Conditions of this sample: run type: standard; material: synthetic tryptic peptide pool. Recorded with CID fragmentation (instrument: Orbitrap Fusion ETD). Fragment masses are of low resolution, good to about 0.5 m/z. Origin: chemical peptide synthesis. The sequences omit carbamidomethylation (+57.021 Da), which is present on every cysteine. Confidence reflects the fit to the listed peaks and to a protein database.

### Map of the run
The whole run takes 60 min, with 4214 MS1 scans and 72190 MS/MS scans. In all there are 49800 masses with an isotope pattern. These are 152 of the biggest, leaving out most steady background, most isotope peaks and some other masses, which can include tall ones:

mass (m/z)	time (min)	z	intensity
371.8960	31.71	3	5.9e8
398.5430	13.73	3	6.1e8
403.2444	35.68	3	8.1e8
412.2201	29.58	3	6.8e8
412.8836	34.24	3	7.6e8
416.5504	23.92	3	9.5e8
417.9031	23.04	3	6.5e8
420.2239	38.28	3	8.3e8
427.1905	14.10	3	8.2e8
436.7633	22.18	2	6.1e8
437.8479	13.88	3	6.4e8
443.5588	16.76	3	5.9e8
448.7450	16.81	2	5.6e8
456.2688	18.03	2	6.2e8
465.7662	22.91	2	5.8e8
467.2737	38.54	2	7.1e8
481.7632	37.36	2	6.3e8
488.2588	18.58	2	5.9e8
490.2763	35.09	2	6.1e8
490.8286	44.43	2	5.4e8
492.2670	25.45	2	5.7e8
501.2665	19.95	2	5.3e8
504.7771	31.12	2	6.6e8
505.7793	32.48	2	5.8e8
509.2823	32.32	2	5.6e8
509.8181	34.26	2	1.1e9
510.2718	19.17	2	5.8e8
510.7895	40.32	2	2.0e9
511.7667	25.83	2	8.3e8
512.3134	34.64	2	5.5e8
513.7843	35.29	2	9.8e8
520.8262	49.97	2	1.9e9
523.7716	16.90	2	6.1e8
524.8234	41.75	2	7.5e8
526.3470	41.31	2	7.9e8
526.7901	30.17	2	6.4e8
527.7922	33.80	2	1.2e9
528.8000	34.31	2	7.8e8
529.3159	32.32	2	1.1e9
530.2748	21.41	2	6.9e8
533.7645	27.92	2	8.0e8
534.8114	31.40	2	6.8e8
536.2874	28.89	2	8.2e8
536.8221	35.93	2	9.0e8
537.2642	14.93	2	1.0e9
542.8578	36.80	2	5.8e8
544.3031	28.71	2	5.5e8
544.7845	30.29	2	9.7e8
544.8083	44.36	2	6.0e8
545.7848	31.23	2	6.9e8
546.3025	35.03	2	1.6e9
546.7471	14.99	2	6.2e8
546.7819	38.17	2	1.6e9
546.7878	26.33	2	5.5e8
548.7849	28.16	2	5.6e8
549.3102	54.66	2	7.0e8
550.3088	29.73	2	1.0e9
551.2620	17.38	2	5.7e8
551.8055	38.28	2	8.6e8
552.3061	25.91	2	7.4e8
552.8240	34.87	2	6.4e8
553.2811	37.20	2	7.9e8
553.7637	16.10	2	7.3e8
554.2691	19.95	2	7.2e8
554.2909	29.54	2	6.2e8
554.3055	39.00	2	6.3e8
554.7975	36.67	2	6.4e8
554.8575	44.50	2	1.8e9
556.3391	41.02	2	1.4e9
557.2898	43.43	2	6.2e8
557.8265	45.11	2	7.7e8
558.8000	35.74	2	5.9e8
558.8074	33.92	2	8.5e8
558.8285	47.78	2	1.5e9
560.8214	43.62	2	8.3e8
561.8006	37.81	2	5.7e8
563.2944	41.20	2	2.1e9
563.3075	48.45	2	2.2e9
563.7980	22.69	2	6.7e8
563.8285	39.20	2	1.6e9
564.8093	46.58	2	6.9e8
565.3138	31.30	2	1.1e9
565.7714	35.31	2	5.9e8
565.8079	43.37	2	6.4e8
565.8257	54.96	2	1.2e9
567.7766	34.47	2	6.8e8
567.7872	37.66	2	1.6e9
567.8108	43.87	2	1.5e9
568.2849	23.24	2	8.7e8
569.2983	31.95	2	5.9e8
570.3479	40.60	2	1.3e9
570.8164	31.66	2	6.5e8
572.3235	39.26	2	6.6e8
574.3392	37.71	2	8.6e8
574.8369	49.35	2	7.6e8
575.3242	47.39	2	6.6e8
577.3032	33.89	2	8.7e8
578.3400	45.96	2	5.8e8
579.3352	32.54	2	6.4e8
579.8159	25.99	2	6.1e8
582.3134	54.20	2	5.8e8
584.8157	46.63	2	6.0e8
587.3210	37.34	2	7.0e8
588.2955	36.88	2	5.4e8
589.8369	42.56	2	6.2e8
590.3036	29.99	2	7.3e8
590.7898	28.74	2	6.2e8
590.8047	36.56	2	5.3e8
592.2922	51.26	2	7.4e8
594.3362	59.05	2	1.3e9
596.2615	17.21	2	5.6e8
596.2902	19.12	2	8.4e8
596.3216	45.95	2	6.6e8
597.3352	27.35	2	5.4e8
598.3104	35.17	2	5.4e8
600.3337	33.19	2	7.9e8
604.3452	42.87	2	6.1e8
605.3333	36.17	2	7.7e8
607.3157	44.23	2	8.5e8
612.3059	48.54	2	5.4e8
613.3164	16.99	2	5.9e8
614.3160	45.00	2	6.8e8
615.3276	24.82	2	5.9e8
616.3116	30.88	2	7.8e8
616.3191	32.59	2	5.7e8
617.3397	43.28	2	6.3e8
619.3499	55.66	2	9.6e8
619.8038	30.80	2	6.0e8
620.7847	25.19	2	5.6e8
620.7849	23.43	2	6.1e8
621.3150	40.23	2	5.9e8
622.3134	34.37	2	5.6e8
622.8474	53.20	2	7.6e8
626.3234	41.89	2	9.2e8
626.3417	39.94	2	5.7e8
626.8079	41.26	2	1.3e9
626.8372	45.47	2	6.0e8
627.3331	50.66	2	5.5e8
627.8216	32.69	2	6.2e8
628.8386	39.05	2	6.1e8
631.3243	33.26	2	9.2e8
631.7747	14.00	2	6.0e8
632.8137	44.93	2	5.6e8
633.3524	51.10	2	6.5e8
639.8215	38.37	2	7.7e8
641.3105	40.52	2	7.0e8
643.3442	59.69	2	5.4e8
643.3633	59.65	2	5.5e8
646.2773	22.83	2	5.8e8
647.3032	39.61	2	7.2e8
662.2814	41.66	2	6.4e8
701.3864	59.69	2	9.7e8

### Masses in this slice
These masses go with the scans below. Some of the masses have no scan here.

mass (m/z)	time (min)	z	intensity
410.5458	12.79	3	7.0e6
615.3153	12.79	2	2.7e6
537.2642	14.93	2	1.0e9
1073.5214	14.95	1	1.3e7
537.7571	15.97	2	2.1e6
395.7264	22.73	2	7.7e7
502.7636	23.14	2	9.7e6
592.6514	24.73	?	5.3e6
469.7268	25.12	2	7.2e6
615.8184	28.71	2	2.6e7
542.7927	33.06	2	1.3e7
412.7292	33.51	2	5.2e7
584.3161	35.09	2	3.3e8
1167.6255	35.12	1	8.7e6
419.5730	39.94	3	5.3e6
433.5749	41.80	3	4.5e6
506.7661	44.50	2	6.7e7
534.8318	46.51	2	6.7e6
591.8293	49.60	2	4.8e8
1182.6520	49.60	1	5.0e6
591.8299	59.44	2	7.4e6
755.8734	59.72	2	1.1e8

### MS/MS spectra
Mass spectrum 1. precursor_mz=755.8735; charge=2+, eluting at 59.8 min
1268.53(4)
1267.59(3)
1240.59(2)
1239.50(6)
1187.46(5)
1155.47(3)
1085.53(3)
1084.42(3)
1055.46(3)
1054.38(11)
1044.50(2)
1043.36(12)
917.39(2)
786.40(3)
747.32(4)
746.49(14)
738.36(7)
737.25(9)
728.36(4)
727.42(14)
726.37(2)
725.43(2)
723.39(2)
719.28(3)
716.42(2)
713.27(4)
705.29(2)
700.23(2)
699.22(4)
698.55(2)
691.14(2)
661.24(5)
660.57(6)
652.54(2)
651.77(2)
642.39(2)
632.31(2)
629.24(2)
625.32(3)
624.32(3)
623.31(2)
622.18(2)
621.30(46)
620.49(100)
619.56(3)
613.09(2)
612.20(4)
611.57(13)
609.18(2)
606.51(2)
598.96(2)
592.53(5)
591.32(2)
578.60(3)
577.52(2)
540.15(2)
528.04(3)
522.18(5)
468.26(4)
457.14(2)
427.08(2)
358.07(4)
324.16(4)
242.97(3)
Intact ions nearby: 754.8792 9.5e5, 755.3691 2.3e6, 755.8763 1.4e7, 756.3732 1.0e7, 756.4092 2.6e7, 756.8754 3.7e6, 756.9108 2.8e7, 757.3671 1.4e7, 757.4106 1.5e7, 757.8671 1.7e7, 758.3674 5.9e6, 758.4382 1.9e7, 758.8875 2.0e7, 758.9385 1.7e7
Top candidate: not identified

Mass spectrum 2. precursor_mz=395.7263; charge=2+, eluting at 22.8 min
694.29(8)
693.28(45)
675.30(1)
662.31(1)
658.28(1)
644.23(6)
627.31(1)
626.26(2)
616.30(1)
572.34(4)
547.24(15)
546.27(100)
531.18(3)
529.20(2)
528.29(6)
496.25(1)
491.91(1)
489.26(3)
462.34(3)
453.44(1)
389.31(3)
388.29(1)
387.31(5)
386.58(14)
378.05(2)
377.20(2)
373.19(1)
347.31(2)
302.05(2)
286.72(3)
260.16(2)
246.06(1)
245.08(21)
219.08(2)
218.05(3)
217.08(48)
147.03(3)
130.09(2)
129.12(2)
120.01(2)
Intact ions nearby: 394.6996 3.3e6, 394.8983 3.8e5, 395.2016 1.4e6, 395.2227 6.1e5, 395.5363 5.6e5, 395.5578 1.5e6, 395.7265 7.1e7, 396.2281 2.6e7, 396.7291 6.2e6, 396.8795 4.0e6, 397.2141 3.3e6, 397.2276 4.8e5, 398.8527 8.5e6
Top candidate: PFGTQIK
How sure: 99%
Assignments: 147.03: y1, 489.26: y4, 546.27: y5, 693.28: y6, 245.08: b2, 302.05: b3, 531.18: b5, 644.23: b6, 528.29: y5-H2O, 217.08: a2, 386.58: prec-H2O²⁺, 547.24: y5 13C, 694.29: y6 13C

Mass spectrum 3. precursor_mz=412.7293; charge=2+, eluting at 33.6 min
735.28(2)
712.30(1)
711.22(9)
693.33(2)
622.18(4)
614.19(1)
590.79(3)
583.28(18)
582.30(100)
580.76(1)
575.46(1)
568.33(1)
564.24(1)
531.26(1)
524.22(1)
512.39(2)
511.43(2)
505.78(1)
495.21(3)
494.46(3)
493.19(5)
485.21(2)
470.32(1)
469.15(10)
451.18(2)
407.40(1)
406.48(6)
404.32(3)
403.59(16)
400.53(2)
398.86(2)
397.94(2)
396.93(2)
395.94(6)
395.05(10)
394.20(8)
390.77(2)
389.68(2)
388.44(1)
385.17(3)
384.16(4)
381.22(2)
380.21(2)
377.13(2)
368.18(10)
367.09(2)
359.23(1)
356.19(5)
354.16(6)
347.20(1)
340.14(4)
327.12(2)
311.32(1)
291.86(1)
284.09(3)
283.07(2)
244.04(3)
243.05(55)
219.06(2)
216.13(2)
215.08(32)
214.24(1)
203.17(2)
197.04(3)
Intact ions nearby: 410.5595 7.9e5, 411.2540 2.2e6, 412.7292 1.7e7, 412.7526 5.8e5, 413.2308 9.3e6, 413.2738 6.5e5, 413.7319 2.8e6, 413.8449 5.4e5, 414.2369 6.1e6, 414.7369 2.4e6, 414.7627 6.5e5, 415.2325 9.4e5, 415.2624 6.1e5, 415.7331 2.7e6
Top candidate: LELEHLA
How sure: 99%
Assignments: 203.17: y2, 340.14: y3, 469.15: y4, 582.30: y5, 711.22: y6, 243.05: b2, 356.19: b3, 622.18: b5, 368.18: b6²⁺, 693.33: y6-H2O, 215.08: a2, 403.59: prec-H2O²⁺, 470.32: y4 13C, 583.28: y5 13C, 712.30: y6 13C

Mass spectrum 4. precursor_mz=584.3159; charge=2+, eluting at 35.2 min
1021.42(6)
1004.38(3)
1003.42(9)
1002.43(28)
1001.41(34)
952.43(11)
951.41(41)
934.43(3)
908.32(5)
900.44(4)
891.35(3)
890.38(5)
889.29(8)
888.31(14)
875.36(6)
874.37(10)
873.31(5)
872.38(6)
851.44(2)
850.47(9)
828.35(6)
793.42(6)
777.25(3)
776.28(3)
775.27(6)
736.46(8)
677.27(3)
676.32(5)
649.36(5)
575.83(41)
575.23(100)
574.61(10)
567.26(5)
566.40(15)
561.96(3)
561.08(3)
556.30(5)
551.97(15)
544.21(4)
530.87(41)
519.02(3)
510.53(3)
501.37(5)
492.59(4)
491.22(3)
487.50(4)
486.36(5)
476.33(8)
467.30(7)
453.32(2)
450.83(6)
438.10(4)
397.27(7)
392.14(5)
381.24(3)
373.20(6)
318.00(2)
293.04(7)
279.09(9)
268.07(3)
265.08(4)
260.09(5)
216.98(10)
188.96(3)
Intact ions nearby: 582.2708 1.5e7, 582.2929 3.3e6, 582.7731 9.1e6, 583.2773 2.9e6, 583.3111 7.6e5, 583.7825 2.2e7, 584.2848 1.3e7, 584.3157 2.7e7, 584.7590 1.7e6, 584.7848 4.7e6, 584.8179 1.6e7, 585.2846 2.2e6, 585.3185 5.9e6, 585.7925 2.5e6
Top candidate: SETNSYLLLK
How sure: 99%
Assignments: 260.09: y2, 373.20: y3, 486.36: y4, 649.36: y5, 736.46: y6, 850.47: y7, 951.41: y8, 216.98: b2, 318.00: b3, 908.32: b8, 1021.42: b9, 934.43: y8-NH3, 188.96: a2, 575.23: prec-H2O²⁺, 851.44: y7 13C, 952.43: y8 13C

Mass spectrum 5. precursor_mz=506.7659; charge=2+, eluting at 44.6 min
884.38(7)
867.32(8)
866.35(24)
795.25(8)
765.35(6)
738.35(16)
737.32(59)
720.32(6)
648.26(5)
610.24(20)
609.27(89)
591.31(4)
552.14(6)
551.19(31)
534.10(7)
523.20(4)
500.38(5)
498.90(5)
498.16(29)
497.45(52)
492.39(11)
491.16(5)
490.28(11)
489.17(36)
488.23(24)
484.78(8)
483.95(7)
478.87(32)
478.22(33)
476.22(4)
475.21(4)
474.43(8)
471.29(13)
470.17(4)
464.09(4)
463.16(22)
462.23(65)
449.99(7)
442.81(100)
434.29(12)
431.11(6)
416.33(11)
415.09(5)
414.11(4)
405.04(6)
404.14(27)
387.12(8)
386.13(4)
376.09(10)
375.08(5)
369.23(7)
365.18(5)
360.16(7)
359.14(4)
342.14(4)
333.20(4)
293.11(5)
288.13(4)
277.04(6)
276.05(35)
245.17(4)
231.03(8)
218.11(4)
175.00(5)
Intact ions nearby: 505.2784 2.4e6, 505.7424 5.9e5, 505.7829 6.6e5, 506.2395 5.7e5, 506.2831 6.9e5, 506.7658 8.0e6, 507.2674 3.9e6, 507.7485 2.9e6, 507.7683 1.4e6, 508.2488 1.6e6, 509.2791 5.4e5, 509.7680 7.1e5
Top candidate: AGFQFPFAK
How sure: 99%
Assignments: 218.11: y2, 365.18: y3, 462.23: y4, 609.27: y5, 737.32: y6, 369.23: y6²⁺, 884.38: y7, 442.81: y7²⁺, 471.29: y8²⁺, 276.05: b3, 404.14: b4, 551.19: b5, 648.26: b6, 795.25: b7, 866.35: b8, 591.31: y5-H2O, 720.32: y6-NH3, 386.13: b4-H2O, 387.12: b4-NH3, 534.10: b5-NH3, 376.09: a4, 523.20: a5, 497.45: prec-H2O²⁺, 405.04: b4 13C, 463.16: y4 13C, 552.14: b5 13C, 610.24: y5 13C, 738.35: y6 13C

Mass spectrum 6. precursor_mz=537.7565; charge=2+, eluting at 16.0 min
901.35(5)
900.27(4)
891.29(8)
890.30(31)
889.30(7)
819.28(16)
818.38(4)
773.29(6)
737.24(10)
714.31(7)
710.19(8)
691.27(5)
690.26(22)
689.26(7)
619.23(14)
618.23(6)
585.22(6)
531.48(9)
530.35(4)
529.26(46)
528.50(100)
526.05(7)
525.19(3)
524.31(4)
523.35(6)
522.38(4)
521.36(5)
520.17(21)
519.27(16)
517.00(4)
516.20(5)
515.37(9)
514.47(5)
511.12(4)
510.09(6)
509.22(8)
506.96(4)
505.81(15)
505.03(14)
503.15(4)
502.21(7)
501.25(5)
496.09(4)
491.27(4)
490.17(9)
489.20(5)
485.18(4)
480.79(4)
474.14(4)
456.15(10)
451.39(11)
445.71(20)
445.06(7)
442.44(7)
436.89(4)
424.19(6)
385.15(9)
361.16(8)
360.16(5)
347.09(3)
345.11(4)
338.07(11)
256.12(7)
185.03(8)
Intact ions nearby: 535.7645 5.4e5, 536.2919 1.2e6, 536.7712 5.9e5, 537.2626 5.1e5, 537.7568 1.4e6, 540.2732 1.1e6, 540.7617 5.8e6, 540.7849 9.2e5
Top candidate: ALAEAEEGQ(deam)R
How sure: 95%
Assignments: 361.16: y3, 490.17: y4, 619.23: y5, 690.26: y6, 819.28: y7, 890.30: y8, 445.71: y8²⁺, 502.21: y9²⁺, 185.03: b2, 256.12: b3, 385.15: b4, 456.15: b5, 585.22: b6, 714.31: b7, 900.27: b9, 528.50: prec-H2O²⁺, 491.27: y4 13C, 691.27: y6 13C, 891.29: y8 13C

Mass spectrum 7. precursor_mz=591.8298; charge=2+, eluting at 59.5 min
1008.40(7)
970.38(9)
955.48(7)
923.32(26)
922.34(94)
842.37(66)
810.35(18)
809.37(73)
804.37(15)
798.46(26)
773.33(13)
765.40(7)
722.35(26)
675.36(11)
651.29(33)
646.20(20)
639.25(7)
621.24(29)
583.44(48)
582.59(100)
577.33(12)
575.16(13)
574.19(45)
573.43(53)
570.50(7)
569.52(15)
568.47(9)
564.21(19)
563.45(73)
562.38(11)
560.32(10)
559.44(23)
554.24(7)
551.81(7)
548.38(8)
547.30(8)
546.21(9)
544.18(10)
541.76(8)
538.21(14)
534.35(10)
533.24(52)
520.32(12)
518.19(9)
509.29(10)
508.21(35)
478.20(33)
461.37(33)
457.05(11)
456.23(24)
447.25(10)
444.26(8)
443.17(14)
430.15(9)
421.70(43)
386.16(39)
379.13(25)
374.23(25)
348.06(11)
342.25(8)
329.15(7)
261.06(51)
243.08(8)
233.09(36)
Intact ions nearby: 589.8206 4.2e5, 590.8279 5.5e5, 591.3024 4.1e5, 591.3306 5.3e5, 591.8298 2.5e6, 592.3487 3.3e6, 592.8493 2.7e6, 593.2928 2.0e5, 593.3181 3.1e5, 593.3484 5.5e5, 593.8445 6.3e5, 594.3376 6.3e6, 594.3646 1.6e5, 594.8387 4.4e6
Top candidate: FLLSTLEGFR
How sure: 99%
Assignments: 379.13: y3, 508.21: y4, 621.24: y5, 722.35: y6, 809.37: y7, 922.34: y8, 261.06: b2, 374.23: b3, 461.37: b4, 562.38: b5, 675.36: b6, 804.37: b7, 1008.40: b9, 243.08: b2-H2O, 443.17: b4-H2O, 544.18: b5-H2O, 233.09: a2, 582.59: prec-H2O²⁺, 509.29: y4 13C, 810.35: y7 13C, 923.32: y8 13C

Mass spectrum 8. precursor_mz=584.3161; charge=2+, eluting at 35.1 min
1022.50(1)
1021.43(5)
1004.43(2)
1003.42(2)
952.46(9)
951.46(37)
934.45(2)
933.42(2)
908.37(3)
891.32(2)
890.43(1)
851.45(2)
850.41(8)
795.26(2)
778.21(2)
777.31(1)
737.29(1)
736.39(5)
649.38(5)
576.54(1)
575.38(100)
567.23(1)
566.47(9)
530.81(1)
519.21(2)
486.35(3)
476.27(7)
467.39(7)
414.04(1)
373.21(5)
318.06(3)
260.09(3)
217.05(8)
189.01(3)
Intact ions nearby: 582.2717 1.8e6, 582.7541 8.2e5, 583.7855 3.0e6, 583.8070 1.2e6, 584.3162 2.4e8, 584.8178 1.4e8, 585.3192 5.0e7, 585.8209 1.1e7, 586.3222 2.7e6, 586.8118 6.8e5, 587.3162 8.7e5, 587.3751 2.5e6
Same precursor as scan 4 and at about the same time. Shared peaks include scan 4's b9, y2, y3, y4, y5, y6, y7 and y8.
Top candidate: SETNSYLLLK
How sure: 99%
Assignments: 260.09: y2, 373.21: y3, 486.35: y4, 649.38: y5, 736.39: y6, 850.41: y7, 951.46: y8, 476.27: y8²⁺, 217.05: b2, 318.06: b3, 519.21: b5, 795.26: b7, 908.37: b8, 1021.43: b9, 934.45: y8-NH3, 467.39: y8-H2O²⁺, 777.31: b7-H2O, 778.21: b7-NH3, 891.32: b8-NH3, 1003.42: b9-H2O, 189.01: a2, 575.38: prec-H2O²⁺, 737.29: y6 13C, 851.45: y7 13C, 952.46: y8 13C, 1022.50: b9 13C

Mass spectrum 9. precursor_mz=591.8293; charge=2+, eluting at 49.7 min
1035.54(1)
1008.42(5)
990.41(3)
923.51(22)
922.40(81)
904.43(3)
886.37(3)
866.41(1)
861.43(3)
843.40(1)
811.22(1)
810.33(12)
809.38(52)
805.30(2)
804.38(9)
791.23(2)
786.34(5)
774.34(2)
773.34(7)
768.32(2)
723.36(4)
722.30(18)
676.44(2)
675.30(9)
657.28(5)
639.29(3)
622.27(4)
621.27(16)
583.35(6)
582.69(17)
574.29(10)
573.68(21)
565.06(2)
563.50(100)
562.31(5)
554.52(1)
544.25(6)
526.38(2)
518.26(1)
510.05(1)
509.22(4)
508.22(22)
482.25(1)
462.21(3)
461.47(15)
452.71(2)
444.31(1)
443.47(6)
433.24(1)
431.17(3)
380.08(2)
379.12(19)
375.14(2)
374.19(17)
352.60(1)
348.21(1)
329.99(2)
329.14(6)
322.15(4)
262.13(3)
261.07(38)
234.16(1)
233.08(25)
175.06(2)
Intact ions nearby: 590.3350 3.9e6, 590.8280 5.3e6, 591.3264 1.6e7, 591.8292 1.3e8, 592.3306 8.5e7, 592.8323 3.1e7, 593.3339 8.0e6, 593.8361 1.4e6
Same precursor as scan 7, but 10 min earlier. Shared peaks include that scan's b7, b9, y3, y4, y5, y6, y7 and y8.
Top candidate: FLLSTLEGFR
How sure: 99%
Assignments: 175.06: y1, 322.15: y2, 379.12: y3, 508.22: y4, 621.27: y5, 722.30: y6, 809.38: y7, 922.40: y8, 261.07: b2, 374.19: b3, 562.31: b5, 675.30: b6, 804.38: b7, 861.43: b8, 1008.42: b9, 904.43: y8-H2O, 452.71: y8-H2O²⁺, 544.25: b5-H2O, 657.28: b6-H2O, 786.34: b7-H2O, 990.41: b9-H2O, 233.08: a2, 582.69: prec-H2O²⁺, 375.14: b3 13C, 380.08: y3 13C, 509.22: y4 13C, 622.27: y5 13C, 676.44: b6 13C, 723.36: y6 13C, 805.30: b7 13C, 810.33: y7 13C, 923.51: y8 13C

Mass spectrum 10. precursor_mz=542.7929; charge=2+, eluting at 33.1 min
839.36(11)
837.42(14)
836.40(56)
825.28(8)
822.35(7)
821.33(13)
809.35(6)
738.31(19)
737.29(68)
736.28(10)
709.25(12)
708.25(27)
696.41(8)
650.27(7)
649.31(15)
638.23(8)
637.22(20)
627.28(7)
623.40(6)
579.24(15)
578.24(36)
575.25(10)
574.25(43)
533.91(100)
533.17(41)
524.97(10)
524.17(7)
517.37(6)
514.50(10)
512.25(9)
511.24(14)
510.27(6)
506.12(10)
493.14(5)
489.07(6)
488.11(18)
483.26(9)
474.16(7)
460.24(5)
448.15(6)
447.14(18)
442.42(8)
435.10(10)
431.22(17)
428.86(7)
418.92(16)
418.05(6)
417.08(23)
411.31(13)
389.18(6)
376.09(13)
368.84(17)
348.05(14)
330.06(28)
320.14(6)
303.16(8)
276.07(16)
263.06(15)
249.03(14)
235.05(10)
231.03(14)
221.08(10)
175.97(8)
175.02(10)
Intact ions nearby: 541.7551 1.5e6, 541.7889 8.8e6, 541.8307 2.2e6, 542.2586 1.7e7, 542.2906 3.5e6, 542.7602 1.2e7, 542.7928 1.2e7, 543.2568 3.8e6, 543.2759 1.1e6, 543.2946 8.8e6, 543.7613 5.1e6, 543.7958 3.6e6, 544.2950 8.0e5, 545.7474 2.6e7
Top candidate: FTVYGQLTR
How sure: 99%
Assignments: 175.02: y1, 276.07: y2, 389.18: y3, 517.37: y4, 574.25: y5, 737.29: y6, 836.40: y7, 249.03: b2, 348.05: b3, 511.24: b4, 809.35: b7, 231.03: b2-H2O, 330.06: b3-H2O, 493.14: b4-H2O, 221.08: a2, 320.14: a3, 533.91: prec-H2O²⁺, 575.25: y5 13C, 738.31: y6 13C, 837.42: y7 13C

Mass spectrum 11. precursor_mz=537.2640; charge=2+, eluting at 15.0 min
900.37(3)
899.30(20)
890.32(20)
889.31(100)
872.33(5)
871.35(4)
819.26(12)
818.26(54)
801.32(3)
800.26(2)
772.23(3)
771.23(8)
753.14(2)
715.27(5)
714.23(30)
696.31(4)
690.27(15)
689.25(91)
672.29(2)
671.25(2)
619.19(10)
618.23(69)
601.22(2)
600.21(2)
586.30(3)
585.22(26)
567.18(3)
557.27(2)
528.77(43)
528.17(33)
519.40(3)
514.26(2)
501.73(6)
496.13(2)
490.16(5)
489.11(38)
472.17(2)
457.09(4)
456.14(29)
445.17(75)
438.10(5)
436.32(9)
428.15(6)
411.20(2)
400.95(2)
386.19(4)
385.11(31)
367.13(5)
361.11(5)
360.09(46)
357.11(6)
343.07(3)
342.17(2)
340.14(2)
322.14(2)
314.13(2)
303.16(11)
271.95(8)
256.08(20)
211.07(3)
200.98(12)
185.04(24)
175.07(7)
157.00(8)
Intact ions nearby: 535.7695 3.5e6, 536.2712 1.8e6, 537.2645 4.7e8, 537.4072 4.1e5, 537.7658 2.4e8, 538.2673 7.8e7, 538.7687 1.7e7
Against scan 6, this peptide measures about 0.98 Da lighter. Shared peaks include that scan's b2, b3, b4, b5, b6, b7 and y9²⁺.
Top candidate: ALAEAEEGQR
How sure: 99%
Assignments: 175.07: y1, 303.16: y2, 360.09: y3, 489.11: y4, 618.23: y5, 689.25: y6, 818.26: y7, 889.31: y8, 445.17: y8²⁺, 501.73: y9²⁺, 185.04: b2, 256.08: b3, 385.11: b4, 456.14: b5, 585.22: b6, 714.23: b7, 771.23: b8, 899.30: b9, 342.17: y3-H2O, 343.07: y3-NH3, 472.17: y4-NH3, 600.21: y5-H2O, 601.22: y5-NH3, 671.25: y6-H2O, 800.26: y7-H2O, 801.32: y7-NH3, 872.33: y8-NH3, 436.32: y8-H2O²⁺, 367.13: b4-H2O, 438.10: b5-H2O, 567.18: b6-H2O, 696.31: b7-H2O, 357.11: a4, 428.15: a5, 157.00: a2 or y1-H2O, 528.17: prec-H2O²⁺, 361.11: y3 13C, 386.19: b4 13C, 457.09: b5 13C, 490.16: y4 13C, 586.30: b6 13C, 619.19: y5 13C, 690.27: y6 13C, 715.27: b7 13C, 772.23: b8 13C, 819.26: y7 13C, 890.32: y8 13C, 900.37: b9 13C

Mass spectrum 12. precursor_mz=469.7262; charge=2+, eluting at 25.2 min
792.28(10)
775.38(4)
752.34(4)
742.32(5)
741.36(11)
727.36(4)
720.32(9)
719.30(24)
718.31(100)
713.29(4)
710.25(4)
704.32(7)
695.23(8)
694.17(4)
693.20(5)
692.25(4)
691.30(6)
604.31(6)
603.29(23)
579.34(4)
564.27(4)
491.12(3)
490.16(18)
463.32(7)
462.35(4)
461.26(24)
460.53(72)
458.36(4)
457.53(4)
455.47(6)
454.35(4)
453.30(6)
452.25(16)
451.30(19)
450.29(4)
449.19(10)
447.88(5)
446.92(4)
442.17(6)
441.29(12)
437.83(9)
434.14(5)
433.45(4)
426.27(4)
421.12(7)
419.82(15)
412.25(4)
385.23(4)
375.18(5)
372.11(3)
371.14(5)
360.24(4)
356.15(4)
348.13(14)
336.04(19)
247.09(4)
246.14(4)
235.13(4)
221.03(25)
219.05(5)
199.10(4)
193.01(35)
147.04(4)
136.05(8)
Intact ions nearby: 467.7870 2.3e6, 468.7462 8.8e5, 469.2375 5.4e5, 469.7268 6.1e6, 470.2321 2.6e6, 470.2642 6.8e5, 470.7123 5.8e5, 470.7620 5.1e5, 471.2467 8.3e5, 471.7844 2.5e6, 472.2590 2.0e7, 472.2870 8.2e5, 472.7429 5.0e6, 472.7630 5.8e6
Top candidate: GYDIDEVK
How sure: 99%
Assignments: 147.04: y1, 246.14: y2, 375.18: y3, 490.16: y4, 603.29: y5, 718.31: y6, 441.29: y7²⁺, 221.03: b2, 336.04: b3, 449.19: b4, 564.27: b5, 693.20: b6, 792.28: b7, 193.01: a2, 421.12: a4, 460.53: prec-H2O²⁺, 136.05: immonium Y, 450.29: b4 13C, 491.12: y4 13C, 604.31: y5 13C, 719.30: y6 13C

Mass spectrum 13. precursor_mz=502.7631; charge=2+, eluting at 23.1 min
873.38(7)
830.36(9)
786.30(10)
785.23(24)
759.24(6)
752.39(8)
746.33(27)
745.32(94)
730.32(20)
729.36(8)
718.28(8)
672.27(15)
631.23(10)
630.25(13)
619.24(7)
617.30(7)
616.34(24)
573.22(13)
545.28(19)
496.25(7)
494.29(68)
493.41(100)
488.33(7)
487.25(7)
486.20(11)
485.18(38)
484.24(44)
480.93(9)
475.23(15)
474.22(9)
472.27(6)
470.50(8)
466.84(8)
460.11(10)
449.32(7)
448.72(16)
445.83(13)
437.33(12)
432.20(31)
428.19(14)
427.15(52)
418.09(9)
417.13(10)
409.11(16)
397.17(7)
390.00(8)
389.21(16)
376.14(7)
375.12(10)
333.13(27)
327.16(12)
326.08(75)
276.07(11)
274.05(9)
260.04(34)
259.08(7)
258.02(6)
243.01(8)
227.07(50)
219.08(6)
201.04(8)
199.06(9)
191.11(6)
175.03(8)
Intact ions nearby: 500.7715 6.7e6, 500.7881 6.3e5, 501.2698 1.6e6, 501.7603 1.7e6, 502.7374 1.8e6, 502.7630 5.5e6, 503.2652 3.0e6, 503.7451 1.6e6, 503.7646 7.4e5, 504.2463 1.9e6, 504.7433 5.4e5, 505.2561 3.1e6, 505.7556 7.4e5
Top candidate: MQEALVSAR
How sure: 99%
Assignments: 175.03: y1, 333.13: y3, 432.20: y4, 545.28: y5, 616.34: y6, 745.32: y7, 873.38: y8, 437.33: y8²⁺, 260.04: b2, 389.21: b3, 460.11: b4, 573.22: b5, 672.27: b6, 759.24: b7, 830.36: b8, 243.01: b2-NH3, 493.41: prec-H2O²⁺, 617.30: y6 13C, 746.33: y7 13C

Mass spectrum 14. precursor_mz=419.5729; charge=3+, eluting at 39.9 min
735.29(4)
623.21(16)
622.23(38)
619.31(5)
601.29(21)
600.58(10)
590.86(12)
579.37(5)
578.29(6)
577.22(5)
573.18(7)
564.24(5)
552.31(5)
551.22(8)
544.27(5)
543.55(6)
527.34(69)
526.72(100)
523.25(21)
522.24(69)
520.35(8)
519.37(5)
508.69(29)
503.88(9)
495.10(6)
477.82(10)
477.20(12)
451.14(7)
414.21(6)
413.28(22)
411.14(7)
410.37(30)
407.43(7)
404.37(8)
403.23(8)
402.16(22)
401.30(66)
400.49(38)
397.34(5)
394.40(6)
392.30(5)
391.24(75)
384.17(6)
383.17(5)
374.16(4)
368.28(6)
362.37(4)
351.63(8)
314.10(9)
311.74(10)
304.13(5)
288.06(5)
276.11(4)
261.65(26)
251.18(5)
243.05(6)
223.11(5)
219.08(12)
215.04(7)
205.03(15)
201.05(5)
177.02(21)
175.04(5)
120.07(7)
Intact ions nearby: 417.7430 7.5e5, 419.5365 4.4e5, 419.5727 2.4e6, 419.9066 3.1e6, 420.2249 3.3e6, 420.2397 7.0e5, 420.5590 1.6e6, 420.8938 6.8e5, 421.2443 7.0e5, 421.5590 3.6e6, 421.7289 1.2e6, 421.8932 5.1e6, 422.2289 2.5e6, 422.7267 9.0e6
Top candidate: HIWNALPHLR
How sure: 98%
Assignments: 175.04: y1, 288.06: y2, 522.24: y4, 261.65: y4²⁺, 503.88: y8²⁺, 251.18: b2, 219.08: b3²⁺, 551.22: b4, 622.23: b5, 311.74: b5²⁺, 735.29: b6, 223.11: a2, 523.25: y4 13C, 623.21: b5 13C

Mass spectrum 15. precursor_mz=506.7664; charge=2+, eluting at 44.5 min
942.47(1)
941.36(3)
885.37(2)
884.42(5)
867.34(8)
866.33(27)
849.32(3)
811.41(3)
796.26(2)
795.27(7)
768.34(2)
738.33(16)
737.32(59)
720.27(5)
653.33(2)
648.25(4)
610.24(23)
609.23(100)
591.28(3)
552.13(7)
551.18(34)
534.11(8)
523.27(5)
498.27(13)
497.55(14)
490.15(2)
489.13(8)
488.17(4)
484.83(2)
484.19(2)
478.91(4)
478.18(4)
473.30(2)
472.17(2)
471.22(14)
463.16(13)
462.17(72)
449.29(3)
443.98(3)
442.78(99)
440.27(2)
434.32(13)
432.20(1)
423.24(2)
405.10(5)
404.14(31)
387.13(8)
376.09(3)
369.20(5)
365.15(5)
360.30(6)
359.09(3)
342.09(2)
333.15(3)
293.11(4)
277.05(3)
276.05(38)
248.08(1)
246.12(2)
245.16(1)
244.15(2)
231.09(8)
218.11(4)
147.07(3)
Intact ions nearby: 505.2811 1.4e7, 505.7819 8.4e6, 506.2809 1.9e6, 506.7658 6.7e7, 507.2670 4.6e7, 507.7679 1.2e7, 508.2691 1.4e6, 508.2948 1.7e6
The same precursor as scan 5 and at about the same time. Shared peaks include that scan's y3, y4, y5, y6, y6²⁺, y7, y7²⁺ and y8²⁺.
Top candidate: AGFQFPFAK
How sure: 99%
Assignments: 147.07: y1, 218.11: y2, 365.15: y3, 462.17: y4, 609.23: y5, 737.32: y6, 369.20: y6²⁺, 884.42: y7, 442.78: y7²⁺, 941.36: y8, 471.22: y8²⁺, 276.05: b3, 404.14: b4, 551.18: b5, 648.25: b6, 795.27: b7, 866.33: b8, 591.28: y5-H2O, 720.27: y6-NH3, 387.13: b4-NH3, 534.11: b5-NH3, 849.32: b8-NH3, 248.08: a3, 376.09: a4, 497.55: prec-H2O²⁺, 405.10: b4 13C, 463.16: y4 13C, 552.13: b5 13C, 610.24: y5 13C, 738.33: y6 13C, 796.26: b7 13C, 885.37: y7 13C, 942.47: y8 13C

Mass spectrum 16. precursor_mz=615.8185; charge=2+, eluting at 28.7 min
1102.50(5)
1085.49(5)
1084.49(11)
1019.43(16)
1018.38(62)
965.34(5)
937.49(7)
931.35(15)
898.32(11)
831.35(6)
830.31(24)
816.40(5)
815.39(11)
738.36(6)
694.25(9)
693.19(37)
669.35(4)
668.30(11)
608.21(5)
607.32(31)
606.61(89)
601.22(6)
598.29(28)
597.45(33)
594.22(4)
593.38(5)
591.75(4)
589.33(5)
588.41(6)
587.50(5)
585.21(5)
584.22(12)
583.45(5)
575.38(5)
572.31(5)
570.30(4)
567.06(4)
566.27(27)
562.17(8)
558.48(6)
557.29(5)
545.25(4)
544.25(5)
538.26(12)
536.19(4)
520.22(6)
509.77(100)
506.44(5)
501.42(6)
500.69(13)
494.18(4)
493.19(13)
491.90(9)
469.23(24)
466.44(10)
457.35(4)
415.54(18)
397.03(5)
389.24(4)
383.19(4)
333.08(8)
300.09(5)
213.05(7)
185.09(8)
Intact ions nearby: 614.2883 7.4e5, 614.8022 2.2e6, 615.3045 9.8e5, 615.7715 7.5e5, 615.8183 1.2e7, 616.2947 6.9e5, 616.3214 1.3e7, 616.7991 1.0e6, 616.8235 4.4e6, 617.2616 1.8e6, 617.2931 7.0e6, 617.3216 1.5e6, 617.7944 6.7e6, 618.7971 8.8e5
Top candidate: VLSTHSLCWK
How sure: 99%
Assignments: 333.08: y2, 493.19: y3, 693.19: y5, 830.31: y6, 415.54: y6²⁺, 931.35: y7, 466.44: y7²⁺, 1018.38: y8, 509.77: y8²⁺, 566.27: y9²⁺, 213.05: b2, 300.09: b3, 538.26: b5, 738.36: b7, 898.32: b8, 1084.49: b9, 500.69: y8-H2O²⁺, 383.19: b4-H2O, 520.22: b5-H2O, 185.09: a2, 606.61: prec-H2O²⁺, 494.18: y3 13C, 694.25: y5 13C, 831.35: y6 13C, 1019.43: y8 13C, 1085.49: b9 13C

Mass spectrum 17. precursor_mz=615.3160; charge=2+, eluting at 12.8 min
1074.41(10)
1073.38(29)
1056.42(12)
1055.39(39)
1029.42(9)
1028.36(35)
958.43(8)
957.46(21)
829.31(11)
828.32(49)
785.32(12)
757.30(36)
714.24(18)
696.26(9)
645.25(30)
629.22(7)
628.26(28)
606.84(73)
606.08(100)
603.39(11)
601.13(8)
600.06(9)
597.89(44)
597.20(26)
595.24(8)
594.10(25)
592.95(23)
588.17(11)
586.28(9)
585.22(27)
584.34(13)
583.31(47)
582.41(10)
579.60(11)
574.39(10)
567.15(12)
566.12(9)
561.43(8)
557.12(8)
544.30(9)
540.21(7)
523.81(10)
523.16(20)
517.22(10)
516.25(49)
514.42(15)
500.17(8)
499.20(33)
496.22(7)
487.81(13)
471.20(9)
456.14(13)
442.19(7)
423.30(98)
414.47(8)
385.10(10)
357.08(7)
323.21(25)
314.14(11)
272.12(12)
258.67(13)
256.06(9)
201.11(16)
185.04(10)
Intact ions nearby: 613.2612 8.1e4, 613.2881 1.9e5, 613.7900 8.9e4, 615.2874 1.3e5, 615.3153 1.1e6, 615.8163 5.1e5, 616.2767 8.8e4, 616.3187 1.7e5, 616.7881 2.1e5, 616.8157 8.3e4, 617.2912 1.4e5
Relative to scan 11, this peptide measures about 156.10 Da heavier. Shared peaks include scan 11's b2, b3, b4, b5, b6 and b7. Moved by the same mass, divided by the ion's charge: that scan's b9 to 1055.39 (b10 here), y3 to 516.25 (y4 here), y4 to 645.25 (y5 here), y8²⁺ to 523.16 (y9²⁺ here).
Top candidate: ALAEAEEGQRR
How sure: 99%
Assignments: 516.25: y4, 645.25: y5, 323.21: y5²⁺, 423.30: y7²⁺, 487.81: y8²⁺, 523.16: y9²⁺, 185.04: b2, 256.06: b3, 385.10: b4, 456.14: b5, 585.22: b6, 714.24: b7, 1055.39: b10, 442.19: y3-NH3, 499.20: y4-NH3, 628.26: y5-NH3, 757.30: y6-NH3, 828.32: y7-NH3, 1028.36: y9-NH3, 567.15: b6-H2O, 696.26: b7-H2O, 357.08: a4, 557.12: a6, 314.14: y2-NH3 or y5-H2O²⁺, 606.08: prec-H2O²⁺, 500.17: y4-NH3 13C, 517.22: y4 13C, 586.28: b6 13C, 629.22: y5-NH3 13C, 829.31: y7-NH3 13C, 1029.42: y9-NH3 13C, 1056.42: b10 13C

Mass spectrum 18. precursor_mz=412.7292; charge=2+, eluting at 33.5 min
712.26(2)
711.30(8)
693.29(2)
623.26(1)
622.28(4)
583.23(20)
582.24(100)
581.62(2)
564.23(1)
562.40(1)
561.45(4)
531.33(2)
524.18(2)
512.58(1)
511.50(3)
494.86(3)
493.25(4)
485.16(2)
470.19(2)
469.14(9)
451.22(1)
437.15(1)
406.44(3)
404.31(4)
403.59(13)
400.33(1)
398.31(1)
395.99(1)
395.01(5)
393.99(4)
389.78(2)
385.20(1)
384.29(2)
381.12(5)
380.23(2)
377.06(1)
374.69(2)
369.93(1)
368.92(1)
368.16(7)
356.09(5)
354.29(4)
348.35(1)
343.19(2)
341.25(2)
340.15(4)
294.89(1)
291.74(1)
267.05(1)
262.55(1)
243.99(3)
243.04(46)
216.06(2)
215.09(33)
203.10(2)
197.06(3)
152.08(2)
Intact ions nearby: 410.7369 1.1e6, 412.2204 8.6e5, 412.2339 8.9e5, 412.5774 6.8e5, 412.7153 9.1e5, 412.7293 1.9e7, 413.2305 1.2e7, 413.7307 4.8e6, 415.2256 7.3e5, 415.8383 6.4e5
Same precursor as scan 3 and at about the same time. Shared peaks include that scan's b2, b5, y3, y4, y5 and y6.
Top candidate: LELEHLA
How sure: 99%
Assignments: 340.15: y3, 469.14: y4, 582.24: y5, 711.30: y6, 243.04: b2, 622.28: b5, 215.09: a2, 403.59: prec-H2O²⁺, 470.19: y4 13C, 583.23: y5 13C, 623.26: b5 13C, 712.26: y6 13C

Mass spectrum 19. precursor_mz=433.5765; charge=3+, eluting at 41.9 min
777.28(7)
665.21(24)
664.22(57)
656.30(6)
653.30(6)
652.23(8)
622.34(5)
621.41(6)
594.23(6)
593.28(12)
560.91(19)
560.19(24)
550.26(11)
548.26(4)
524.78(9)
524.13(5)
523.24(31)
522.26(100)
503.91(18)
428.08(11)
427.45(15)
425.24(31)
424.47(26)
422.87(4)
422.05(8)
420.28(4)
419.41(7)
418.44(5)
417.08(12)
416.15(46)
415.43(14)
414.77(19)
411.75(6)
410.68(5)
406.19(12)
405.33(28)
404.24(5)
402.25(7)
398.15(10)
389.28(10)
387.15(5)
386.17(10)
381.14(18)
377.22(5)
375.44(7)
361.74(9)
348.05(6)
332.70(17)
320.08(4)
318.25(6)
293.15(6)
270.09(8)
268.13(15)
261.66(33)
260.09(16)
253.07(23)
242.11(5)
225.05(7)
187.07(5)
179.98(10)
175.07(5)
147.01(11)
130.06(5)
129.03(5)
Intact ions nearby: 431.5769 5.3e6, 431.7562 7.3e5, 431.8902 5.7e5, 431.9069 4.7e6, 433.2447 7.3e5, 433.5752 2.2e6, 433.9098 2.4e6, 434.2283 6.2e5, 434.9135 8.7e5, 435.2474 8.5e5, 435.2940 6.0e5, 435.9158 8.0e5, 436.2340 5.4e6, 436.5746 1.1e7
Relative to scan 14, this peptide measures about 42.01 Da heavier. Recurring here: that scan's y1, y4, y4²⁺ and y8²⁺. Moved by the same mass, divided by the ion's charge: that scan's b2 to 293.15, b4 to 593.28, b5 to 664.22, b5²⁺ to 332.70, b6 to 777.28.
Top candidate: (ac)-HIWNALPHLR
How sure: 85%
Assignments: 175.07: y1, 425.24: y3, 522.26: y4, 261.66: y4²⁺, 318.25: y5²⁺, 410.68: y7²⁺, 503.91: y8²⁺, 560.19: y9²⁺, 179.98: b1, 293.15: b2, 147.01: b2²⁺, 593.28: b4, 664.22: b5, 332.70: b5²⁺, 777.28: b6, 389.28: b6²⁺, 523.24: y4 13C, 594.23: b4 13C, 665.21: b5 13C

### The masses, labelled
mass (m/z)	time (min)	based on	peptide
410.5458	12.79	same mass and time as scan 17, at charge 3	ALAEAEEGQRR
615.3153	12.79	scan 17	ALAEAEEGQRR
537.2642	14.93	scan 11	ALAEAEEGQR
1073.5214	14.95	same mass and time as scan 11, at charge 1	ALAEAEEGQR
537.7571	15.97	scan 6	ALAEAEEGQ(deam)R
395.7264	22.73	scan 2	PFGTQIK
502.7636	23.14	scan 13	MQEALVSAR
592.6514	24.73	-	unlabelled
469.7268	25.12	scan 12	GYDIDEVK
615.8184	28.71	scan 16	VLSTHSLCWK
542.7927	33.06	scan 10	FTVYGQLTR
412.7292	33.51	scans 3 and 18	LELEHLA
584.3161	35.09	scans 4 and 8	SETNSYLLLK
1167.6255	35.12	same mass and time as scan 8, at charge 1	SETNSYLLLK
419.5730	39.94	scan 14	HIWNALPHLR
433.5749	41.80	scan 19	(ac)-HIWNALPHLR
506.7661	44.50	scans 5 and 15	AGFQFPFAK
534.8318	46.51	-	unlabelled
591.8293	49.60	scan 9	FLLSTLEGFR
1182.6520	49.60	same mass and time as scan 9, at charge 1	FLLSTLEGFR
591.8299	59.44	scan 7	FLLSTLEGFR
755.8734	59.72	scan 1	unlabelled